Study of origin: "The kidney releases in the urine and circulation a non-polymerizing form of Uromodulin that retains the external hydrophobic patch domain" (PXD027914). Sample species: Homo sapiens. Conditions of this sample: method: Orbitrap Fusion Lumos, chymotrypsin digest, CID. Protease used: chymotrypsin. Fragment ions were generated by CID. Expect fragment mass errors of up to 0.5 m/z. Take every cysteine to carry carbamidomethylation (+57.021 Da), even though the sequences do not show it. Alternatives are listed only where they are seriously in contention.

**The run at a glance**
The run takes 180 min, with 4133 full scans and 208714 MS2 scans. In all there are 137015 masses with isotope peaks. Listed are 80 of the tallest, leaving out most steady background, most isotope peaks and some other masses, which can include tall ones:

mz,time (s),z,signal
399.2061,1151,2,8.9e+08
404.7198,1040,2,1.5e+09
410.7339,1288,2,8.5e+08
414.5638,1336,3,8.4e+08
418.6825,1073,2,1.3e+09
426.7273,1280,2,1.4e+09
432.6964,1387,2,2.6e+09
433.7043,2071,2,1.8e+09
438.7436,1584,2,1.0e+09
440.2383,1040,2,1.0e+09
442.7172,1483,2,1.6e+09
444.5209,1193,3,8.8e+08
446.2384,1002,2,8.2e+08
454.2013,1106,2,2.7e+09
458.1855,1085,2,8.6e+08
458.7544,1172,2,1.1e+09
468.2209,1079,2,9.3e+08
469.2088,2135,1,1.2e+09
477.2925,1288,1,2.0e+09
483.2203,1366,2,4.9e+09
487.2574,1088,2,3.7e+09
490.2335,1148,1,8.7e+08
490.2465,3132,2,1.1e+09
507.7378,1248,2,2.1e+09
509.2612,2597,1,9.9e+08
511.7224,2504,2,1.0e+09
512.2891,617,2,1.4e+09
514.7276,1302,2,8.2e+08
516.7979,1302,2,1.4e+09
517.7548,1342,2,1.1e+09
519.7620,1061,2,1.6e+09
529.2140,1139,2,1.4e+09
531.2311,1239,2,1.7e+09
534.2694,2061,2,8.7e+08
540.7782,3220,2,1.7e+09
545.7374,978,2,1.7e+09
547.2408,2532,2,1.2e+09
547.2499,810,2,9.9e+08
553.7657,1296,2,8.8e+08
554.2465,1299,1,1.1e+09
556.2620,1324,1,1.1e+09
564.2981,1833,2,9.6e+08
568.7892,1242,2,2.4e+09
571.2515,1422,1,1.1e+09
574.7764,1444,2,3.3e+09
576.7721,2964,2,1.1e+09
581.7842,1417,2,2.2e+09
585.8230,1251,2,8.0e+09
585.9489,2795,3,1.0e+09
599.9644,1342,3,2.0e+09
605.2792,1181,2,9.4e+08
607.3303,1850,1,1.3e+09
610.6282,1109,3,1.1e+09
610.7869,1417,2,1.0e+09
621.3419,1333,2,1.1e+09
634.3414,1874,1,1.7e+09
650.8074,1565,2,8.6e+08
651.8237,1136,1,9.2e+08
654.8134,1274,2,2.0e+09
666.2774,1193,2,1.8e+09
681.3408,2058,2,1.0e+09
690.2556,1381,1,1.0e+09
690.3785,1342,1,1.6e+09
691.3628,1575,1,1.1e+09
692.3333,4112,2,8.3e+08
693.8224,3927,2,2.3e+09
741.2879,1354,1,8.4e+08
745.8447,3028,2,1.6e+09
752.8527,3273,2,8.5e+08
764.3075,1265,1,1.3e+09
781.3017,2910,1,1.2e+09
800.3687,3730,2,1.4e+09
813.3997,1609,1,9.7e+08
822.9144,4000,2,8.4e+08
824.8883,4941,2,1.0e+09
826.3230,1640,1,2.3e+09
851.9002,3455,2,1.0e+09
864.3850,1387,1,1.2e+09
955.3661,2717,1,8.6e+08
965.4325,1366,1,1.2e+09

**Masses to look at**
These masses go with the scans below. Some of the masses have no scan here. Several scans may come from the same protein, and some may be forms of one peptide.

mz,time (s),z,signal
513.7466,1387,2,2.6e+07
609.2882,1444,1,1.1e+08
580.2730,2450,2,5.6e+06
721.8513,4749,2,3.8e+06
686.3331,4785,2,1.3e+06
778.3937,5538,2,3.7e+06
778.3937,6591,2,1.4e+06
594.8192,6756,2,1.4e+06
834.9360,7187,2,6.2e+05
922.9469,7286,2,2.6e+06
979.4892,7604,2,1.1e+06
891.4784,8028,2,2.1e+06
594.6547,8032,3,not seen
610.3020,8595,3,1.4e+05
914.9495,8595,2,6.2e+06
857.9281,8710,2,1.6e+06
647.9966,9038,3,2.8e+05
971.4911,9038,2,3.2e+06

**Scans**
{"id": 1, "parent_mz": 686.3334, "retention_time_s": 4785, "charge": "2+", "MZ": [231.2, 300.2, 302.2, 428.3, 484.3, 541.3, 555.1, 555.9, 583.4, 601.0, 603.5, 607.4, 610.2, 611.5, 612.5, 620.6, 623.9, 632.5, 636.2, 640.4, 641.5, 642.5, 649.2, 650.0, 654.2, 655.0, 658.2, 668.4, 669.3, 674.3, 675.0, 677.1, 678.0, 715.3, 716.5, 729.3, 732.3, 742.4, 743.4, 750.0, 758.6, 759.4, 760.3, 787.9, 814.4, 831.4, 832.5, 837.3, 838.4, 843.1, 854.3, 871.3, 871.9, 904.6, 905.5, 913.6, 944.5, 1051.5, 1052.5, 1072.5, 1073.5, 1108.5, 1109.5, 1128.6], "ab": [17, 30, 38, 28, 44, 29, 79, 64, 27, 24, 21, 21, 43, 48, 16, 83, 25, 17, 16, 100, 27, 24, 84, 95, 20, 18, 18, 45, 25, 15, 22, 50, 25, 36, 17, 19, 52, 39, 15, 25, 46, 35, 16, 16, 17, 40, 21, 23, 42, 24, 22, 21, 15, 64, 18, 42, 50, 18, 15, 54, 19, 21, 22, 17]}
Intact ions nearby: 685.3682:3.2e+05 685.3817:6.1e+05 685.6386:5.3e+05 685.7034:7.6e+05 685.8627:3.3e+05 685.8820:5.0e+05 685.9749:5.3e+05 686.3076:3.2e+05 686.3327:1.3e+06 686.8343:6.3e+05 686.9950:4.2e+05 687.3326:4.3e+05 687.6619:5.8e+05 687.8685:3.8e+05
Fragment annotation:
300.2	y3 +PSP
428.3	y4 +Q
541.3	y5 +L
640.4	y6 +V
854.3	y8 +DV
732.3	b7
831.4	b8 +V
944.5	b9 +L
1072.5	b10 +Q
814.4	b8-NH3
677.1	parent-H2O 2+
641.5	y6 13C
832.5	b8 13C
1073.5	b10 13C
Putative peptide: NSNAMDVVLQPSP 0.90

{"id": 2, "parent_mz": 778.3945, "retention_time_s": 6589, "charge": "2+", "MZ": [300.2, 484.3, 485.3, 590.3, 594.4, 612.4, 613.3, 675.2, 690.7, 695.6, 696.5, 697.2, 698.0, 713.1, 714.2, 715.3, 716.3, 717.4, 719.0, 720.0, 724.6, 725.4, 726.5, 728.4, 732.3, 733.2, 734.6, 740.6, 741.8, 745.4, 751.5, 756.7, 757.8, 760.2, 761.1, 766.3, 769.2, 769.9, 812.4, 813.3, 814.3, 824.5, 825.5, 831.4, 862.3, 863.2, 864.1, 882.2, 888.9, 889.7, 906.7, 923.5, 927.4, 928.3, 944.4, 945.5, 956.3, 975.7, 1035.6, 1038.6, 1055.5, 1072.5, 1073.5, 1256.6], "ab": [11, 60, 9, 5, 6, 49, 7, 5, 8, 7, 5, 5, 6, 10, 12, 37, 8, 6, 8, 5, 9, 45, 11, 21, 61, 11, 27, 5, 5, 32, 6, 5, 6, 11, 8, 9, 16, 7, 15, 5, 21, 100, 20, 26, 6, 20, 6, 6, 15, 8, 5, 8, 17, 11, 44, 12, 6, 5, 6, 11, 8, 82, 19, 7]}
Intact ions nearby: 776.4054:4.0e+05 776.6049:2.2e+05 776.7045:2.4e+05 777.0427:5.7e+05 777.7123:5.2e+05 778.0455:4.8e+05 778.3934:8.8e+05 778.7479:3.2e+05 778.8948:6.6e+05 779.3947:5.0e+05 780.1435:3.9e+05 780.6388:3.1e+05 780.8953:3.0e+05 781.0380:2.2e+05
Against scan 1, the neutral mass is about 184.12 Da heavier. Recurring here: scan 1's b7, b8, b9 and b10. Moved by the same mass: that scan's y3 to 484.3 (y5 here), y4 to 612.4 (y6 here), y5 to 725.4 (y7 here), y6 to 824.5 (y8 here), y8 to 1038.6 (y10 here).
Fragment annotation:
300.2	y3 +PAL
484.3	y5 +PS
612.4	y6 +Q
725.4	y7 +L
824.5	y8 +V
923.5	y9 +V
1038.6	y10 +D
732.3	b7
831.4	b8 +V
944.4	b9 +L
1072.5	b10 +Q
1256.6	b12 +PS
594.4	y6-H2O
714.2	b7-H2O
715.3	b7-NH3
814.3	b8-NH3
927.4	b9-NH3
1055.5	b10-NH3
485.3	y5 13C
613.3	y6 13C
716.3	b7-NH3 13C
726.5	y7 13C
733.2	b7 13C
825.5	y8 13C
928.3	b9-NH3 13C
945.5	b9 13C
1073.5	b10 13C
Putative peptide: NSNAMDVVLQPSPAL 0.99

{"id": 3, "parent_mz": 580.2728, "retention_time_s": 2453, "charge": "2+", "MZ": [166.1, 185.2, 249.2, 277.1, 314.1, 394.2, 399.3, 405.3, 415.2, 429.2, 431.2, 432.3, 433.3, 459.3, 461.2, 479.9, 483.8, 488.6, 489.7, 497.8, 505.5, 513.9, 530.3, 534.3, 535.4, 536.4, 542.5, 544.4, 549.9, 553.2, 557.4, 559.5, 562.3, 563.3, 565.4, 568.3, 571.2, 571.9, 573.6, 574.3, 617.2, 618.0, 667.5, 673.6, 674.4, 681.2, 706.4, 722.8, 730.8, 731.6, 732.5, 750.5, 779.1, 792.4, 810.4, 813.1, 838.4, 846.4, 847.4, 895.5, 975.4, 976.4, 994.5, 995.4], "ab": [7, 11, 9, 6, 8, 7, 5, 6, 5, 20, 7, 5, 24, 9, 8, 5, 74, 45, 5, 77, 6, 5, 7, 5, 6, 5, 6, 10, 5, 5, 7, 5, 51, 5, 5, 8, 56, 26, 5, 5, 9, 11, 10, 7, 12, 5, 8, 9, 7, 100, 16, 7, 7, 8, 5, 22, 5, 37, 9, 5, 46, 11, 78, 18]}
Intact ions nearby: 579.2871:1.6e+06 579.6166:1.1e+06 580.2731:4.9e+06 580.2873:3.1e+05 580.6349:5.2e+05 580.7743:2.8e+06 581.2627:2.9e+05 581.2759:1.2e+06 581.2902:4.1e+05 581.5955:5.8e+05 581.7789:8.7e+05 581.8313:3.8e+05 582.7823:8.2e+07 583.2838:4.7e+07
Fragment annotation:
166.1	y1 +F
459.3	y4 +HGV
530.3	y5 +A
674.4	y7 +GS
731.6	y8 +G
846.4	y9 +D
975.4	y10 +E
488.6	y10 2+
185.2	b2 +AL
314.1	b3 +E
429.2	b4 +D
838.4	b9
895.5	b10 +G
994.5	b11 +V
497.8	b11 2+
810.4	a9
571.2	parent-H2O 2+
732.5	y8 13C
847.4	y9 13C
995.4	b11 13C
Putative peptide: ALEDGGSAHGVF 0.99

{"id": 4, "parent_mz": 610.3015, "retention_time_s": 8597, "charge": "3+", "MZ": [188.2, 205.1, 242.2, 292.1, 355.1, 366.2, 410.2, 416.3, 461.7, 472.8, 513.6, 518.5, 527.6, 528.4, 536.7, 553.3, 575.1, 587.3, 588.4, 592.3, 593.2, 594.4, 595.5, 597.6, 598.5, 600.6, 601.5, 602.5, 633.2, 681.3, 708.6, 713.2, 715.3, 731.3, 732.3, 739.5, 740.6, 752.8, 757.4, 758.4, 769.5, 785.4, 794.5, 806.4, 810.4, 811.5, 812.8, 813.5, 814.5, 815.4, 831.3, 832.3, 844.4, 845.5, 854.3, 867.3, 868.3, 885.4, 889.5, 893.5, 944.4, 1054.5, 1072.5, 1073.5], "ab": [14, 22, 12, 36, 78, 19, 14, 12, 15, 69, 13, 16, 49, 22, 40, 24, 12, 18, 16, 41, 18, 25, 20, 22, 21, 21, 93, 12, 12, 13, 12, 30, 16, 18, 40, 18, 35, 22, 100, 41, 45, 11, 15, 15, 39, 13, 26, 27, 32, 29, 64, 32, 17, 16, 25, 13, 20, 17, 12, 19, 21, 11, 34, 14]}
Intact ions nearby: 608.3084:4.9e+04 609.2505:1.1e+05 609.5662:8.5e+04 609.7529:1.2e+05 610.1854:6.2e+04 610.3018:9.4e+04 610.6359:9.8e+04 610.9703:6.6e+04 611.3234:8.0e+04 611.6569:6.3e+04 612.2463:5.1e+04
Against scan 2, this peptide measures about 273.11 Da heavier. Recurring here: that scan's b7, b8, b9 and b10. Moved by the same mass: scan 2's y5 to 757.4 (y7 here), y6 to 885.4 (y8 here).
Fragment annotation:
205.1	y1 +W
292.1	y2 +S
757.4	y7
885.4	y8 +Q
633.2	b6
732.3	b7 +V
831.3	b8 +V
416.3	b8 2+
944.4	b9 +L
472.8	b9 2+
1072.5	b10 +Q
536.7	b10 2+
769.5	b15 2+
1054.5	b10-H2O
758.4	y7 13C
832.3	b8 13C
1073.5	b10 13C
Putative peptide: NSNAMDVVLQPSPALSW 0.99

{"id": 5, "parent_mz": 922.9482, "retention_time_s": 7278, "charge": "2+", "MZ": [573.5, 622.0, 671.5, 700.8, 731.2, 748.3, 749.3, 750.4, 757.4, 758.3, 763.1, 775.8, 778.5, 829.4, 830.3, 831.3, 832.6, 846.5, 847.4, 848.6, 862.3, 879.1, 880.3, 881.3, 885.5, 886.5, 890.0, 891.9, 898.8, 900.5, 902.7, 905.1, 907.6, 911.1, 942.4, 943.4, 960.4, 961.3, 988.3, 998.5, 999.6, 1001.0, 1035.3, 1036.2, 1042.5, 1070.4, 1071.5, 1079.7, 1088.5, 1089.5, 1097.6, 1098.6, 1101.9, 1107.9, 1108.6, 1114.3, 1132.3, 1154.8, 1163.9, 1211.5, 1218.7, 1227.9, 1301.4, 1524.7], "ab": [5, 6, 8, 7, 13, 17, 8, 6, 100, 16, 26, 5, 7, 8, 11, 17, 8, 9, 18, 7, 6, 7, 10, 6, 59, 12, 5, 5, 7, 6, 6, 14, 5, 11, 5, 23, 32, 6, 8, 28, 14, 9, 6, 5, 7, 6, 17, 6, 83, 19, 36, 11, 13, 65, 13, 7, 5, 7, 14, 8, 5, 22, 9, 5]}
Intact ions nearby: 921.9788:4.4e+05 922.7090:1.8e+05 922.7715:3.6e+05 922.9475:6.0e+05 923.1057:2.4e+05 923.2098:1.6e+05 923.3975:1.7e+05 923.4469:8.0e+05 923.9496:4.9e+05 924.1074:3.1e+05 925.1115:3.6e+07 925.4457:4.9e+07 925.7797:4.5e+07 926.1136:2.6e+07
Compared with scan 4, the neutral mass is about 16.00 Da heavier. Shared peaks include that scan's y7 and y8. Moved by the same mass: that scan's b7 to 748.3, b8 to 847.4, b9 to 960.4, b10 to 1088.5.
Fragment annotation:
757.4	y7
885.5	y8 +Q
998.5	y9 +L
1097.6	y10 +V
748.3	b7
847.4	b8 +V
960.4	b9 +L
1088.5	b10 +Q
1079.7	y10-H2O
731.2	b7-NH3
829.4	b8-H2O
830.3	b8-NH3
942.4	b9-H2O
943.4	b9-NH3
1070.4	b10-H2O
1071.5	b10-NH3
749.3	b7 13C
758.3	y7 13C
848.6	b8 13C
886.5	y8 13C
961.3	b9 13C
999.6	y9 13C
1089.5	b10 13C
1098.6	y10 13C
Putative peptide: NSNAM(+15.99)DVVLQPSPALSW 0.90

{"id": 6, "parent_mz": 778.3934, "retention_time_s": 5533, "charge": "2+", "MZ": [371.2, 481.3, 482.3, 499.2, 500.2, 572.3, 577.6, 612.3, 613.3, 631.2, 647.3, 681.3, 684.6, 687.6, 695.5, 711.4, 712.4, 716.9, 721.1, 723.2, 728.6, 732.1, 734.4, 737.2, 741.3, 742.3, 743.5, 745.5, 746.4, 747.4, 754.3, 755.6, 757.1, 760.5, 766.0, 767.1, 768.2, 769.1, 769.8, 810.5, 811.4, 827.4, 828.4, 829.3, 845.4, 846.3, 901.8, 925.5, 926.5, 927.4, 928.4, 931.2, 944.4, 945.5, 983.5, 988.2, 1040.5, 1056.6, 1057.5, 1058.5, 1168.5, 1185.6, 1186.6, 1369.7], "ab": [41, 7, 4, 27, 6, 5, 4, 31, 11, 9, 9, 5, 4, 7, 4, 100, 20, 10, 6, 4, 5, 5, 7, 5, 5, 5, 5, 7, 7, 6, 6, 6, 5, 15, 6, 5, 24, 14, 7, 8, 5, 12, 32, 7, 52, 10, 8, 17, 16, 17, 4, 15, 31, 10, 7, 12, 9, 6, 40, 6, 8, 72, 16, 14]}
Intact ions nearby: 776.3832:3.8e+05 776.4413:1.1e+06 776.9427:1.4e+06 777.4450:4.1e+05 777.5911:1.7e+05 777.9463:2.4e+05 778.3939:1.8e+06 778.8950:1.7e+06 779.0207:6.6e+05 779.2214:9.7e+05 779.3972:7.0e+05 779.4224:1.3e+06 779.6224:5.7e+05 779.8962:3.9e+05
Fragment annotation:
371.2	y4
499.2	y5 +Q
612.3	y6 +L
711.4	y7 +V
810.5	y8 +V
925.5	y9 +D
1056.6	y10 +M
500.2	b5
631.2	b6 +M
746.4	b7 +D
845.4	b8 +V
944.4	b9 +V
1057.5	b10 +L
1185.6	b11 +Q
1369.7	b13 +PS
481.3	y5-H2O
827.4	b8-H2O
828.4	b8-NH3
927.4	b9-NH3
1040.5	b10-NH3
1168.5	b11-NH3
712.4	y7 13C
811.4	y8 13C
829.3	b8-NH3 13C
846.3	b8 13C
928.4	b9-NH3 13C
945.5	b9 13C
1058.5	b10 13C
1186.6	b11 13C
Putative peptide: LNSNAMDVVLQPSPA 0.99

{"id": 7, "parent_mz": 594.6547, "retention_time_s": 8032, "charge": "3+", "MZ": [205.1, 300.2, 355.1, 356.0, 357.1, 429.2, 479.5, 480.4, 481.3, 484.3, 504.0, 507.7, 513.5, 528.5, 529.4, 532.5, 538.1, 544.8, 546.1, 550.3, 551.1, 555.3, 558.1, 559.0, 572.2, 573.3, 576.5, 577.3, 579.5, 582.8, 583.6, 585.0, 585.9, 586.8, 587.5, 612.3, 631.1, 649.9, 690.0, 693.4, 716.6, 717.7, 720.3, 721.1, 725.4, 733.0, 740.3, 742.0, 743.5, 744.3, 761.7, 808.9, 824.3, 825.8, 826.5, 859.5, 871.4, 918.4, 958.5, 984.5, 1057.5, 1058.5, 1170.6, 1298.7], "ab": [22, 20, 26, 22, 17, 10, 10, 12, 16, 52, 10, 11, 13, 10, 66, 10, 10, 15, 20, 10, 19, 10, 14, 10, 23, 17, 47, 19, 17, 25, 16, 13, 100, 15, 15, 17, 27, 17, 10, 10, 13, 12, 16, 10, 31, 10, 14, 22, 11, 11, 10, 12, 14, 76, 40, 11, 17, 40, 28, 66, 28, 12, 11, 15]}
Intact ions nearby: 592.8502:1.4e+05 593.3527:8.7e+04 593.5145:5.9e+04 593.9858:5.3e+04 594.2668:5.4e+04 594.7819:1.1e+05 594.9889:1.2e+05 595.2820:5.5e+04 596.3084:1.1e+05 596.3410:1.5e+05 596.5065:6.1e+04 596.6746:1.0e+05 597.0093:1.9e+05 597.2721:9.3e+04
Compared with scan 2, the neutral mass is about 226.17 Da heavier. Recurring here: that scan's y3, y5, y6 and y7. Shifted by that mass: that scan's b7 to 958.5 (b9 here), b8 to 1057.5 (b10 here), b9 to 1170.6 (b11 here), b10 to 1298.7 (b12 here).
Fragment annotation:
300.2	y3 +PAL
484.3	y5 +PS
612.3	y6 +Q
725.4	y7 +L
744.3	b7
859.5	b8 +D
958.5	b9 +V
1057.5	b10 +V
529.4	b10 2+
1170.6	b11 +L
585.9	b11 2+
1298.7	b12 +Q
649.9	b12 2+
742.0	b14 2+ +PS
825.8	b16 2+ +PA
733.0	b14-H2O 2+
1058.5	b10 13C
Putative peptide: LLNSNAMDVVLQPSPAL 0.90

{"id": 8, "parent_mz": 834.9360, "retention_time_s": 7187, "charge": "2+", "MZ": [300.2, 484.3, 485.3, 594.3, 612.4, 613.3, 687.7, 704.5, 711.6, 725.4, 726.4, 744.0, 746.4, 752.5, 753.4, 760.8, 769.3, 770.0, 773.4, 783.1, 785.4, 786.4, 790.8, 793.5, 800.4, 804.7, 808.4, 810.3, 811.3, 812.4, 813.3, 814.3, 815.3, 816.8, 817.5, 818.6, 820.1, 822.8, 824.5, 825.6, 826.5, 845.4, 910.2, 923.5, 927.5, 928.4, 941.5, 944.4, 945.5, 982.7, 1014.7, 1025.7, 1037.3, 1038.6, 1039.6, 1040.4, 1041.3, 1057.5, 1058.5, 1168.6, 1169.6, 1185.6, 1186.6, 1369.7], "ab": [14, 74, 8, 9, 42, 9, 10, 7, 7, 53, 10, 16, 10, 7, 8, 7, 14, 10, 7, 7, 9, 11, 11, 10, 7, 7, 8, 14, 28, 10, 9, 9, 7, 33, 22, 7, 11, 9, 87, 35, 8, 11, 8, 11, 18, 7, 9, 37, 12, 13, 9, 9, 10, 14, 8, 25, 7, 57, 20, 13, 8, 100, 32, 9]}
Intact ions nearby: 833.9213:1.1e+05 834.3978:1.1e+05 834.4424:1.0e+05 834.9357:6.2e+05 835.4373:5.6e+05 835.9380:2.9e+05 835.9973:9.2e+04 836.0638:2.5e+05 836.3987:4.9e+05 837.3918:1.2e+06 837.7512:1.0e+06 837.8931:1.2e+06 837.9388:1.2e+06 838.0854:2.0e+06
Compared with scan 2, this peptide measures about 113.08 Da heavier. Recurring here: scan 2's y3, y5, y6, y7, y8, y9 and y10. Shifted by that mass: scan 2's b7 to 845.4 (b8 here), b8 to 944.4 (b9 here), b9 to 1057.5 (b10 here), b10 to 1185.6 (b11 here), b12 to 1369.7 (b13 here).
Fragment annotation:
300.2	y3 +PAL
484.3	y5 +PS
612.4	y6 +Q
725.4	y7 +L
824.5	y8 +V
923.5	y9 +V
1038.6	y10 +D
1169.6	y11 +M
746.4	b7
845.4	b8 +V
944.4	b9 +V
1057.5	b10 +L
1185.6	b11 +Q
1369.7	b13 +PS
594.3	y6-H2O
927.5	b9-NH3
1040.4	b10-NH3
1168.6	b11-NH3
485.3	y5 13C
726.4	y7 13C
825.6	y8 13C
928.4	b9-NH3 13C
945.5	b9 13C
1041.3	b10-NH3 13C
1058.5	b10 13C
1186.6	b11 13C
Putative peptide: LNSNAMDVVLQPSPAL 0.99

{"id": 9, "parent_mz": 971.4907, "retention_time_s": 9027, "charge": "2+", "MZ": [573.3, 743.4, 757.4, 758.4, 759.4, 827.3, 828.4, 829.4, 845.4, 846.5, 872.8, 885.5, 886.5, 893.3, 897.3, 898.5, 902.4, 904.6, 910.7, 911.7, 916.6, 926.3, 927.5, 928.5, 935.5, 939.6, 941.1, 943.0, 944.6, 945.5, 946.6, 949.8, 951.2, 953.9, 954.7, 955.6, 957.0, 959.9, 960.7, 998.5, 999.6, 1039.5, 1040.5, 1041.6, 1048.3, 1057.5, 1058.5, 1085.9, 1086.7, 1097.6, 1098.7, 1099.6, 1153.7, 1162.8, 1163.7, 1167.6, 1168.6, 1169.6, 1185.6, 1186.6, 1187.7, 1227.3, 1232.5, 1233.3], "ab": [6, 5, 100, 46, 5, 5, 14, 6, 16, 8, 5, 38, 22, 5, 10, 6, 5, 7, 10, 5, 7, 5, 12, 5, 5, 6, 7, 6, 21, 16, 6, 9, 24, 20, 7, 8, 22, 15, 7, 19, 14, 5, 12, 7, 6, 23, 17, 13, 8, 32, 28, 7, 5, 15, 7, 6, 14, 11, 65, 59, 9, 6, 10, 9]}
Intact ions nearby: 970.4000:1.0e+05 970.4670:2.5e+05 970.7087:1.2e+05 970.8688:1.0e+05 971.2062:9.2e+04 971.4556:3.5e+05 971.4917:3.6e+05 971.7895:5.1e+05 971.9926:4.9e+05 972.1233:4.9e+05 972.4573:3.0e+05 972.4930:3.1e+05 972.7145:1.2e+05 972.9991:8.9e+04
Against scan 4, this peptide measures about 113.08 Da heavier. Recurring here: that scan's y7 and y8. Moved by the same mass: scan 4's b7 to 845.4 (b8 here), b8 to 944.6 (b9 here), b9 to 1057.5 (b10 here), b10 to 1185.6 (b11 here).
Fragment annotation:
573.3	y5
757.4	y7 +PS
885.5	y8 +Q
998.5	y9 +L
1097.6	y10 +V
845.4	b8
944.6	b9 +V
1057.5	b10 +L
1185.6	b11 +Q
827.3	b8-H2O
828.4	b8-NH3
927.5	b9-NH3
1039.5	b10-H2O
1040.5	b10-NH3
1167.6	b11-H2O
1168.6	b11-NH3
758.4	y7 13C
829.4	b8-NH3 13C
846.5	b8 13C
886.5	y8 13C
928.5	b9-NH3 13C
999.6	y9 13C
1041.6	b10-NH3 13C
1058.5	b10 13C
1169.6	b11-NH3 13C
1186.6	b11 13C
Putative peptide: LNSNAMDVVLQPSPALSW 0.90

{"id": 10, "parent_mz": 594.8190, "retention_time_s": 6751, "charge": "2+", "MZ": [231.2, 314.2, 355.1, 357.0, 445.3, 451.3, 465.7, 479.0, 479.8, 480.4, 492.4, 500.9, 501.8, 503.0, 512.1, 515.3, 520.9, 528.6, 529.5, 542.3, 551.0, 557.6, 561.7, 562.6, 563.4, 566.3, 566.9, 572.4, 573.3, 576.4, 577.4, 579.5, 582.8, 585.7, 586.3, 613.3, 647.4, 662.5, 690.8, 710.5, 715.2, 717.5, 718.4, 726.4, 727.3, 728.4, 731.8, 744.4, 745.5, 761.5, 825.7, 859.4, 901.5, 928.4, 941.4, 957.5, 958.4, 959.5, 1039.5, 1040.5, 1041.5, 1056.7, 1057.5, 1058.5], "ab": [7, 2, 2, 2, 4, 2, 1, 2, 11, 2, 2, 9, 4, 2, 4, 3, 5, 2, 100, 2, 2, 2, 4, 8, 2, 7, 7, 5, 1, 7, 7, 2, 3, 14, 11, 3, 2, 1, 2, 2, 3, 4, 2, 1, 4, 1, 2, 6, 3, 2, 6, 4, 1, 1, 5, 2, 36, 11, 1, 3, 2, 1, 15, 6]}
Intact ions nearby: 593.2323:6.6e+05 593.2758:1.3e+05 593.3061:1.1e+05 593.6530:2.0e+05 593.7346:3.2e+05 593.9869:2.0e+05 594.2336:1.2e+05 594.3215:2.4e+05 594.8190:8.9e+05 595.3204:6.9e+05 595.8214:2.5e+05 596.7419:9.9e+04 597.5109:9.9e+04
Compared with scan 7, this peptide measures about 593.32 Da lighter. Recurring here: that scan's b8, b9 and b10.
Fragment annotation:
231.2	y2 +VL
445.3	y4 +DV
576.4	y5 +M
542.3	b5
613.3	b6 +A
859.4	b8 +MD
958.4	b9 +V
1057.5	b10 +V
727.3	b7-NH3
941.4	b9-NH3
1040.5	b10-NH3
585.7	parent-H2O 2+
728.4	b7-NH3 13C
959.5	b9 13C
1041.5	b10-NH3 13C
Putative peptide: LLNSNAMDVVL 0.99

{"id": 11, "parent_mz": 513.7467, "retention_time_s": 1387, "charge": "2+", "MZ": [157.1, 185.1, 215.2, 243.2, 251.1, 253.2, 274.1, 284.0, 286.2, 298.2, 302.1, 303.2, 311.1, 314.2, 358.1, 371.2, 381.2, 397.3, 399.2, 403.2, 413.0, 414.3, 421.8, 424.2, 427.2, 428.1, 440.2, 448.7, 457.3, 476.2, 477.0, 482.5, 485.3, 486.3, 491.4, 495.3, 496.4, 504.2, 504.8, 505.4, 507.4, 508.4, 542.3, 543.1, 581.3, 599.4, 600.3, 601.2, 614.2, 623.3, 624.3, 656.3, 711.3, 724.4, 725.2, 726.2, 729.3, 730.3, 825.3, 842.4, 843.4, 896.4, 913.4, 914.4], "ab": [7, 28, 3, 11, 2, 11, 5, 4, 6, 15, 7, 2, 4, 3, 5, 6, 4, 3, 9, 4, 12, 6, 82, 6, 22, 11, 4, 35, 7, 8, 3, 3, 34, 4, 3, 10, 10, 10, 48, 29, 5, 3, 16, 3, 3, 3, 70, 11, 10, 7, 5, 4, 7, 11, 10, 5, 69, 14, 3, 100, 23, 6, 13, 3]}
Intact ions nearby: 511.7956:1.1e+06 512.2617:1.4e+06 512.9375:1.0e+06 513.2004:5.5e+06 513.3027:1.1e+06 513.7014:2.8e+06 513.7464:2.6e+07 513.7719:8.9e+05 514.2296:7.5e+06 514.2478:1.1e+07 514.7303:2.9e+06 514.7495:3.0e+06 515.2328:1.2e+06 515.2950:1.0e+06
Fragment annotation:
284.0	y3 +AHG
371.2	y4 +S
485.3	y6 +GG
243.2	y6 2+
600.3	y7 +D
729.3	y8 +E
842.4	y9 +L
421.8	y9 2+
913.4	y10 +A
457.3	y10 2+
185.1	b2 +LA
298.2	b3 +L
427.2	b4 +E
542.3	b5 +D
599.4	b6 +G
656.3	b7 +G
476.2	b10 2+ +SAH
711.3	y8-H2O
581.3	b6-H2O
157.1	a2
399.2	a4
504.8	parent-H2O 2+
486.3	y6 13C
543.1	b5 13C
601.2	y7 13C
730.3	y8 13C
843.4	y9 13C
914.4	y10 13C
Putative peptide: LALEDGGSAHG 0.99

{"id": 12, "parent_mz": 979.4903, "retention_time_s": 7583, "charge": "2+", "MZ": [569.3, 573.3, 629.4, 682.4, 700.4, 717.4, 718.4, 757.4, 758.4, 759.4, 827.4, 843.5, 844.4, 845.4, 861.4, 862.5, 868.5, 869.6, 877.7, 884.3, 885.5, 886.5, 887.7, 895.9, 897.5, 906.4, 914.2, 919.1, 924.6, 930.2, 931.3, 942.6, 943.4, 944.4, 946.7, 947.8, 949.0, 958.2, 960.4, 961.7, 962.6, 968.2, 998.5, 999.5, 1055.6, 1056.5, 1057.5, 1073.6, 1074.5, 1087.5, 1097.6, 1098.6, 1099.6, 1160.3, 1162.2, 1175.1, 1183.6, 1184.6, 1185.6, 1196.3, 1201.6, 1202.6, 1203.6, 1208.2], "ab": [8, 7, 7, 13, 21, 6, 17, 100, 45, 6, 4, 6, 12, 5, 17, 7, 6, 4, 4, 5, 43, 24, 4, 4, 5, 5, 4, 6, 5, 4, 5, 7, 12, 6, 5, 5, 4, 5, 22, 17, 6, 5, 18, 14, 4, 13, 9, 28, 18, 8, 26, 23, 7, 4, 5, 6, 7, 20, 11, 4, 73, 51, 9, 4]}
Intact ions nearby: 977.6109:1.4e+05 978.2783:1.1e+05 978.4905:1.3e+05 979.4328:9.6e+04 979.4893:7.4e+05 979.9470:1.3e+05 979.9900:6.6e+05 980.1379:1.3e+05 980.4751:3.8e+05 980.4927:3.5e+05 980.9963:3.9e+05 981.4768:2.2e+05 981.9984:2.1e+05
Relative to scan 9, the neutral mass is about 16.00 Da heavier. Recurring here: scan 9's y5, y7, y8, y9 and y10. Moved by the same mass: that scan's b8 to 861.4, b9 to 960.4, b10 to 1073.6, b11 to 1201.6.
Fragment annotation:
573.3	y5
757.4	y7 +PS
885.5	y8 +Q
998.5	y9 +L
1097.6	y10 +V
861.4	b8
960.4	b9 +V
1073.6	b10 +L
1201.6	b11 +Q
629.4	b6-H2O
844.4	b8-NH3
943.4	b9-NH3
1055.6	b10-H2O
1056.5	b10-NH3
1183.6	b11-H2O
1184.6	b11-NH3
758.4	y7 13C
845.4	b8-NH3 13C
862.5	b8 13C
886.5	y8 13C
944.4	b9-NH3 13C
999.5	y9 13C
1057.5	b10-NH3 13C
1074.5	b10 13C
1098.6	y10 13C
1185.6	b11-NH3 13C
1202.6	b11 13C
Putative peptide: LNSNAM(+15.99)DVVLQPSPALSW 0.90

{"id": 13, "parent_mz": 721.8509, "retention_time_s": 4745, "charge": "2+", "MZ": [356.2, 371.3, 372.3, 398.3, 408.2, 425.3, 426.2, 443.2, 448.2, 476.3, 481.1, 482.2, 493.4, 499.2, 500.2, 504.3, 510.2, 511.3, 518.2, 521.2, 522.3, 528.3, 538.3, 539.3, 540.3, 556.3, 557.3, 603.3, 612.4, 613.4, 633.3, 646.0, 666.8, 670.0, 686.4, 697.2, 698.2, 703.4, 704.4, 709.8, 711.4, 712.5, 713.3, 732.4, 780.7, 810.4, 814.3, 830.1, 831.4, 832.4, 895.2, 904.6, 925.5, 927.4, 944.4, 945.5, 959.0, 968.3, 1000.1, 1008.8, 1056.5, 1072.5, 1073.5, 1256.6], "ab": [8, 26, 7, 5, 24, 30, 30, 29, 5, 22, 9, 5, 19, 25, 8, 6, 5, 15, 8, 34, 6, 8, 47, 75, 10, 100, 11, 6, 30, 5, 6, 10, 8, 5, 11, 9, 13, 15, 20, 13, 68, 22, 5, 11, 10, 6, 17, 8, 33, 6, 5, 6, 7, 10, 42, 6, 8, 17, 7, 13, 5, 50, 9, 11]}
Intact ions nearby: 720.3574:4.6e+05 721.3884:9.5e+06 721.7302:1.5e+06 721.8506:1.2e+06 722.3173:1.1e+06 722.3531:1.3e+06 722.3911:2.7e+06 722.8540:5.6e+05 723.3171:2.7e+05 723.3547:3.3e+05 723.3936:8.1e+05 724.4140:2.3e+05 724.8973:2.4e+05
Compared with scan 1, this peptide measures about 71.04 Da heavier. Shared peaks include scan 1's b7, b8, b9 and b10. Shifted by that mass: that scan's y3 to 371.3 (y4 here), y4 to 499.2 (y5 here), y5 to 612.4 (y6 here), y6 to 711.4 (y7 here), y8 to 925.5 (y9 here).
Fragment annotation:
371.3	y4
499.2	y5 +Q
612.4	y6 +L
711.4	y7 +V
810.4	y8 +V
925.5	y9 +D
1056.5	y10 +M
518.2	b5
633.3	b6 +D
732.4	b7 +V
831.4	b8 +V
944.4	b9 +L
1072.5	b10 +Q
1256.6	b12 +PS
481.1	y5-H2O
814.3	b8-NH3
927.4	b9-NH3
372.3	y4 13C
613.4	y6 13C
712.5	y7 13C
832.4	b8 13C
945.5	b9 13C
1073.5	b10 13C
Putative peptide: NSNAMDVVLQPSPA 0.99

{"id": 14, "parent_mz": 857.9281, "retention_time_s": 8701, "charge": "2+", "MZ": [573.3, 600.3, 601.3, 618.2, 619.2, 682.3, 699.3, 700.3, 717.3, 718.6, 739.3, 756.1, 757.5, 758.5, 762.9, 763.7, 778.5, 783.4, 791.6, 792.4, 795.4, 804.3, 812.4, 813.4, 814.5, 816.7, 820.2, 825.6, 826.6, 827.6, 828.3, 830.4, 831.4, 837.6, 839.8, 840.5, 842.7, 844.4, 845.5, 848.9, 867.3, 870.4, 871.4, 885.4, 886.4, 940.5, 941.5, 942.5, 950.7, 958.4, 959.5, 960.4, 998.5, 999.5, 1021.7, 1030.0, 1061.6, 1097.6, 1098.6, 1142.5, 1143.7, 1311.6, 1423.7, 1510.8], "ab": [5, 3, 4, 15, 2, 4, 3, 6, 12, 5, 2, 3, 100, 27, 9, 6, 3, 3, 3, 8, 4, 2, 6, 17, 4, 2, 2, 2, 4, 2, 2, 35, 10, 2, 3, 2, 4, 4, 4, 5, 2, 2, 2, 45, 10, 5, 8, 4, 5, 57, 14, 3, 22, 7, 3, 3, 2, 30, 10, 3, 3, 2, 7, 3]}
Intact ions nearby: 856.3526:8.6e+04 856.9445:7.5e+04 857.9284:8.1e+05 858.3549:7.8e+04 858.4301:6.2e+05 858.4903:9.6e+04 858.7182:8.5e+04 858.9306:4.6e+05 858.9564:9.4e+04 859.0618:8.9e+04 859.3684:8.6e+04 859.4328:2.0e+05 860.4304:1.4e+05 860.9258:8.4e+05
Against scan 4, the neutral mass is about 114.04 Da lighter. Shared peaks include that scan's y7 and y8. Moved by the same mass: scan 4's b7 to 618.2 (b6 here), b8 to 717.3 (b7 here), b9 to 830.4 (b8 here), b10 to 958.4 (b9 here).
Fragment annotation:
573.3	y5
757.5	y7 +PS
885.4	y8 +Q
998.5	y9 +L
1097.6	y10 +V
1311.6	y12 +DV
618.2	b6
717.3	b7 +V
830.4	b8 +L
958.4	b9 +Q
1142.5	b11 +PS
1423.7	b14 +PAL
1510.8	b15 +S
739.3	y7-H2O
867.3	y8-H2O
600.3	b6-H2O
601.3	b6-NH3
699.3	b7-H2O
700.3	b7-NH3
812.4	b8-H2O
813.4	b8-NH3
940.5	b9-H2O
941.5	b9-NH3
848.9	parent-H2O 2+
619.2	b6 13C
758.5	y7 13C
814.5	b8-NH3 13C
831.4	b8 13C
886.4	y8 13C
942.5	b9-NH3 13C
959.5	b9 13C
999.5	y9 13C
1098.6	y10 13C
Putative peptide: SNAMDVVLQPSPALSW 0.99

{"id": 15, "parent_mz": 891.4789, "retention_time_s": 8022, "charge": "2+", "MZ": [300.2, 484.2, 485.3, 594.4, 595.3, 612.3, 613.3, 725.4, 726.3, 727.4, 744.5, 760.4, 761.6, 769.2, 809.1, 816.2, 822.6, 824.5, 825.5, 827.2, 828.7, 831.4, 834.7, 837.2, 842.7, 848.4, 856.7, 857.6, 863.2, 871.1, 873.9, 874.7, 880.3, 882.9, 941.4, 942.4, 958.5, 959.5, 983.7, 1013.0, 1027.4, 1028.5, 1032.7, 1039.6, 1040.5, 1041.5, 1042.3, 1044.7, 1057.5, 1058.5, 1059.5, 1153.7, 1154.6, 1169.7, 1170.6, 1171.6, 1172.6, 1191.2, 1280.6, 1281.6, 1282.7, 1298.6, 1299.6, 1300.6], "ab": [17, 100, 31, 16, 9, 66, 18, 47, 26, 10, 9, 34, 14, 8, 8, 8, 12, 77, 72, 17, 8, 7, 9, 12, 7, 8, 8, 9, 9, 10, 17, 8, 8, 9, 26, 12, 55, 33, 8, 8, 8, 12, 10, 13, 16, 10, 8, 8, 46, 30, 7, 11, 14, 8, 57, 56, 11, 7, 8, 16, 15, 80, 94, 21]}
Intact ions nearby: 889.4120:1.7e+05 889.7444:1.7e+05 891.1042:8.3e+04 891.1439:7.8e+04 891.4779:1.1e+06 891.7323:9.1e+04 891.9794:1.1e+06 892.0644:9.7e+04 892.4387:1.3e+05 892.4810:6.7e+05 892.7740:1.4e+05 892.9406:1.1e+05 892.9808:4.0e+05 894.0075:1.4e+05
Same neutral mass as scan 7, in a different charge state and at about the same time. Recurring here: that scan's b9, b10, b11, b12, y3, y5, y6 and y7.
Fragment annotation:
300.2	y3 +PAL
484.2	y5 +PS
612.3	y6 +Q
725.4	y7 +L
824.5	y8 +V
1169.7	y11 +MDV
613.3	b6
744.5	b7 +M
958.5	b9 +DV
1057.5	b10 +V
1170.6	b11 +L
1298.6	b12 +Q
594.4	y6-H2O
941.4	b9-NH3
1039.6	b10-H2O
1040.5	b10-NH3
1280.6	b12-H2O
1281.6	b12-NH3
831.4	a8
485.3	y5 13C
942.4	b9-NH3 13C
959.5	b9 13C
1041.5	b10-NH3 13C
1058.5	b10 13C
1282.7	b12-NH3 13C
Putative peptide: LLNSNAMDVVLQPSPAL 0.90

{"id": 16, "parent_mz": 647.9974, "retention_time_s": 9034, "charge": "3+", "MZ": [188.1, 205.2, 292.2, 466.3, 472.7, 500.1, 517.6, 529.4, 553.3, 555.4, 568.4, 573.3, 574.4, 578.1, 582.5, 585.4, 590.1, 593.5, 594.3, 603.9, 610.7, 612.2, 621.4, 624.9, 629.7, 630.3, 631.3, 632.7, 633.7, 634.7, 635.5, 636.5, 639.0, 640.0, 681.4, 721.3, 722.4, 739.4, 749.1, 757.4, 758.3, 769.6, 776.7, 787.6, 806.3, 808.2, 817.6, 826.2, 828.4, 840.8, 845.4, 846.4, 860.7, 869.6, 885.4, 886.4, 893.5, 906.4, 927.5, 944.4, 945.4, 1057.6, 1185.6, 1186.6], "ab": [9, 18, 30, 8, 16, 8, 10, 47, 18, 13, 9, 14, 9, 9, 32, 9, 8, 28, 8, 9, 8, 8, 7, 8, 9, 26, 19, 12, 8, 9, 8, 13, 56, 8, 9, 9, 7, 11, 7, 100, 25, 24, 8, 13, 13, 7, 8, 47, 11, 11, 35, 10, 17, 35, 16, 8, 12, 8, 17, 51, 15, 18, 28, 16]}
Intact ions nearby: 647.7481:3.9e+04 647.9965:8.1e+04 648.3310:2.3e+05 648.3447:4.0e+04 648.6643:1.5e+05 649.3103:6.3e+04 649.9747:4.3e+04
The same neutral mass as scan 9, at another charge and at about the same time. The peaks in common include that scan's b8, b9, b10, b11, y5, y7 and y8.
Fragment annotation:
205.2	y1 +W
292.2	y2 +S
573.3	y5 +PAL
757.4	y7 +PS
885.4	y8 +Q
500.1	b5
845.4	b8 +MDV
944.4	b9 +V
472.7	b9 2+
1057.6	b10 +L
529.4	b10 2+
1185.6	b11 +Q
593.5	b11 2+
769.6	b15 2+
826.2	b16 2+ +L
869.6	b17 2+ +S
739.4	y7-H2O
828.4	b8-NH3
758.3	y7 13C
846.4	b8 13C
886.4	y8 13C
945.4	b9 13C
1186.6	b11 13C
Putative peptide: LNSNAMDVVLQPSPALSW 0.99

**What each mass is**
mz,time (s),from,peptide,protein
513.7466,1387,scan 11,LALEDGGSAHG,GAA
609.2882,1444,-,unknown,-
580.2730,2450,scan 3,ALEDGGSAHGVF,GAA
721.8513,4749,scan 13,NSNAMDVVLQPSPA,GAA
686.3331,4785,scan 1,NSNAMDVVLQPSP,GAA
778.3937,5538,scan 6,LNSNAMDVVLQPSPA,GAA
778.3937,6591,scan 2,NSNAMDVVLQPSPAL,GAA
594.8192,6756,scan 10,LLNSNAMDVVL,GAA
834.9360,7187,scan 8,LNSNAMDVVLQPSPAL,GAA
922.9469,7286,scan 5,NSNAM(+15.99)DVVLQPSPALSW,GAA
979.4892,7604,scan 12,LNSNAM(+15.99)DVVLQPSPALSW,GAA
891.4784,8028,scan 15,LLNSNAMDVVLQPSPAL,GAA
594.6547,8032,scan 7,LLNSNAMDVVLQPSPAL,GAA
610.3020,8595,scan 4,NSNAMDVVLQPSPALSW,GAA
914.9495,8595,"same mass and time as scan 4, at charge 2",NSNAMDVVLQPSPALSW,GAA
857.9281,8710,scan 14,SNAMDVVLQPSPALSW,GAA
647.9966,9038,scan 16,LNSNAMDVVLQPSPALSW,GAA
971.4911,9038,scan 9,LNSNAMDVVLQPSPALSW,GAA

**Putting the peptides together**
- Scans 1, 2, 3, 4, 5, 6, 7, 8, 9, 10, 11, 12, 13, 14, 15 and 16: 12 peptides of Lysosomal alpha-glucosidase (GAA, P10253). These scans cover residues 299-330 of its 952 residues.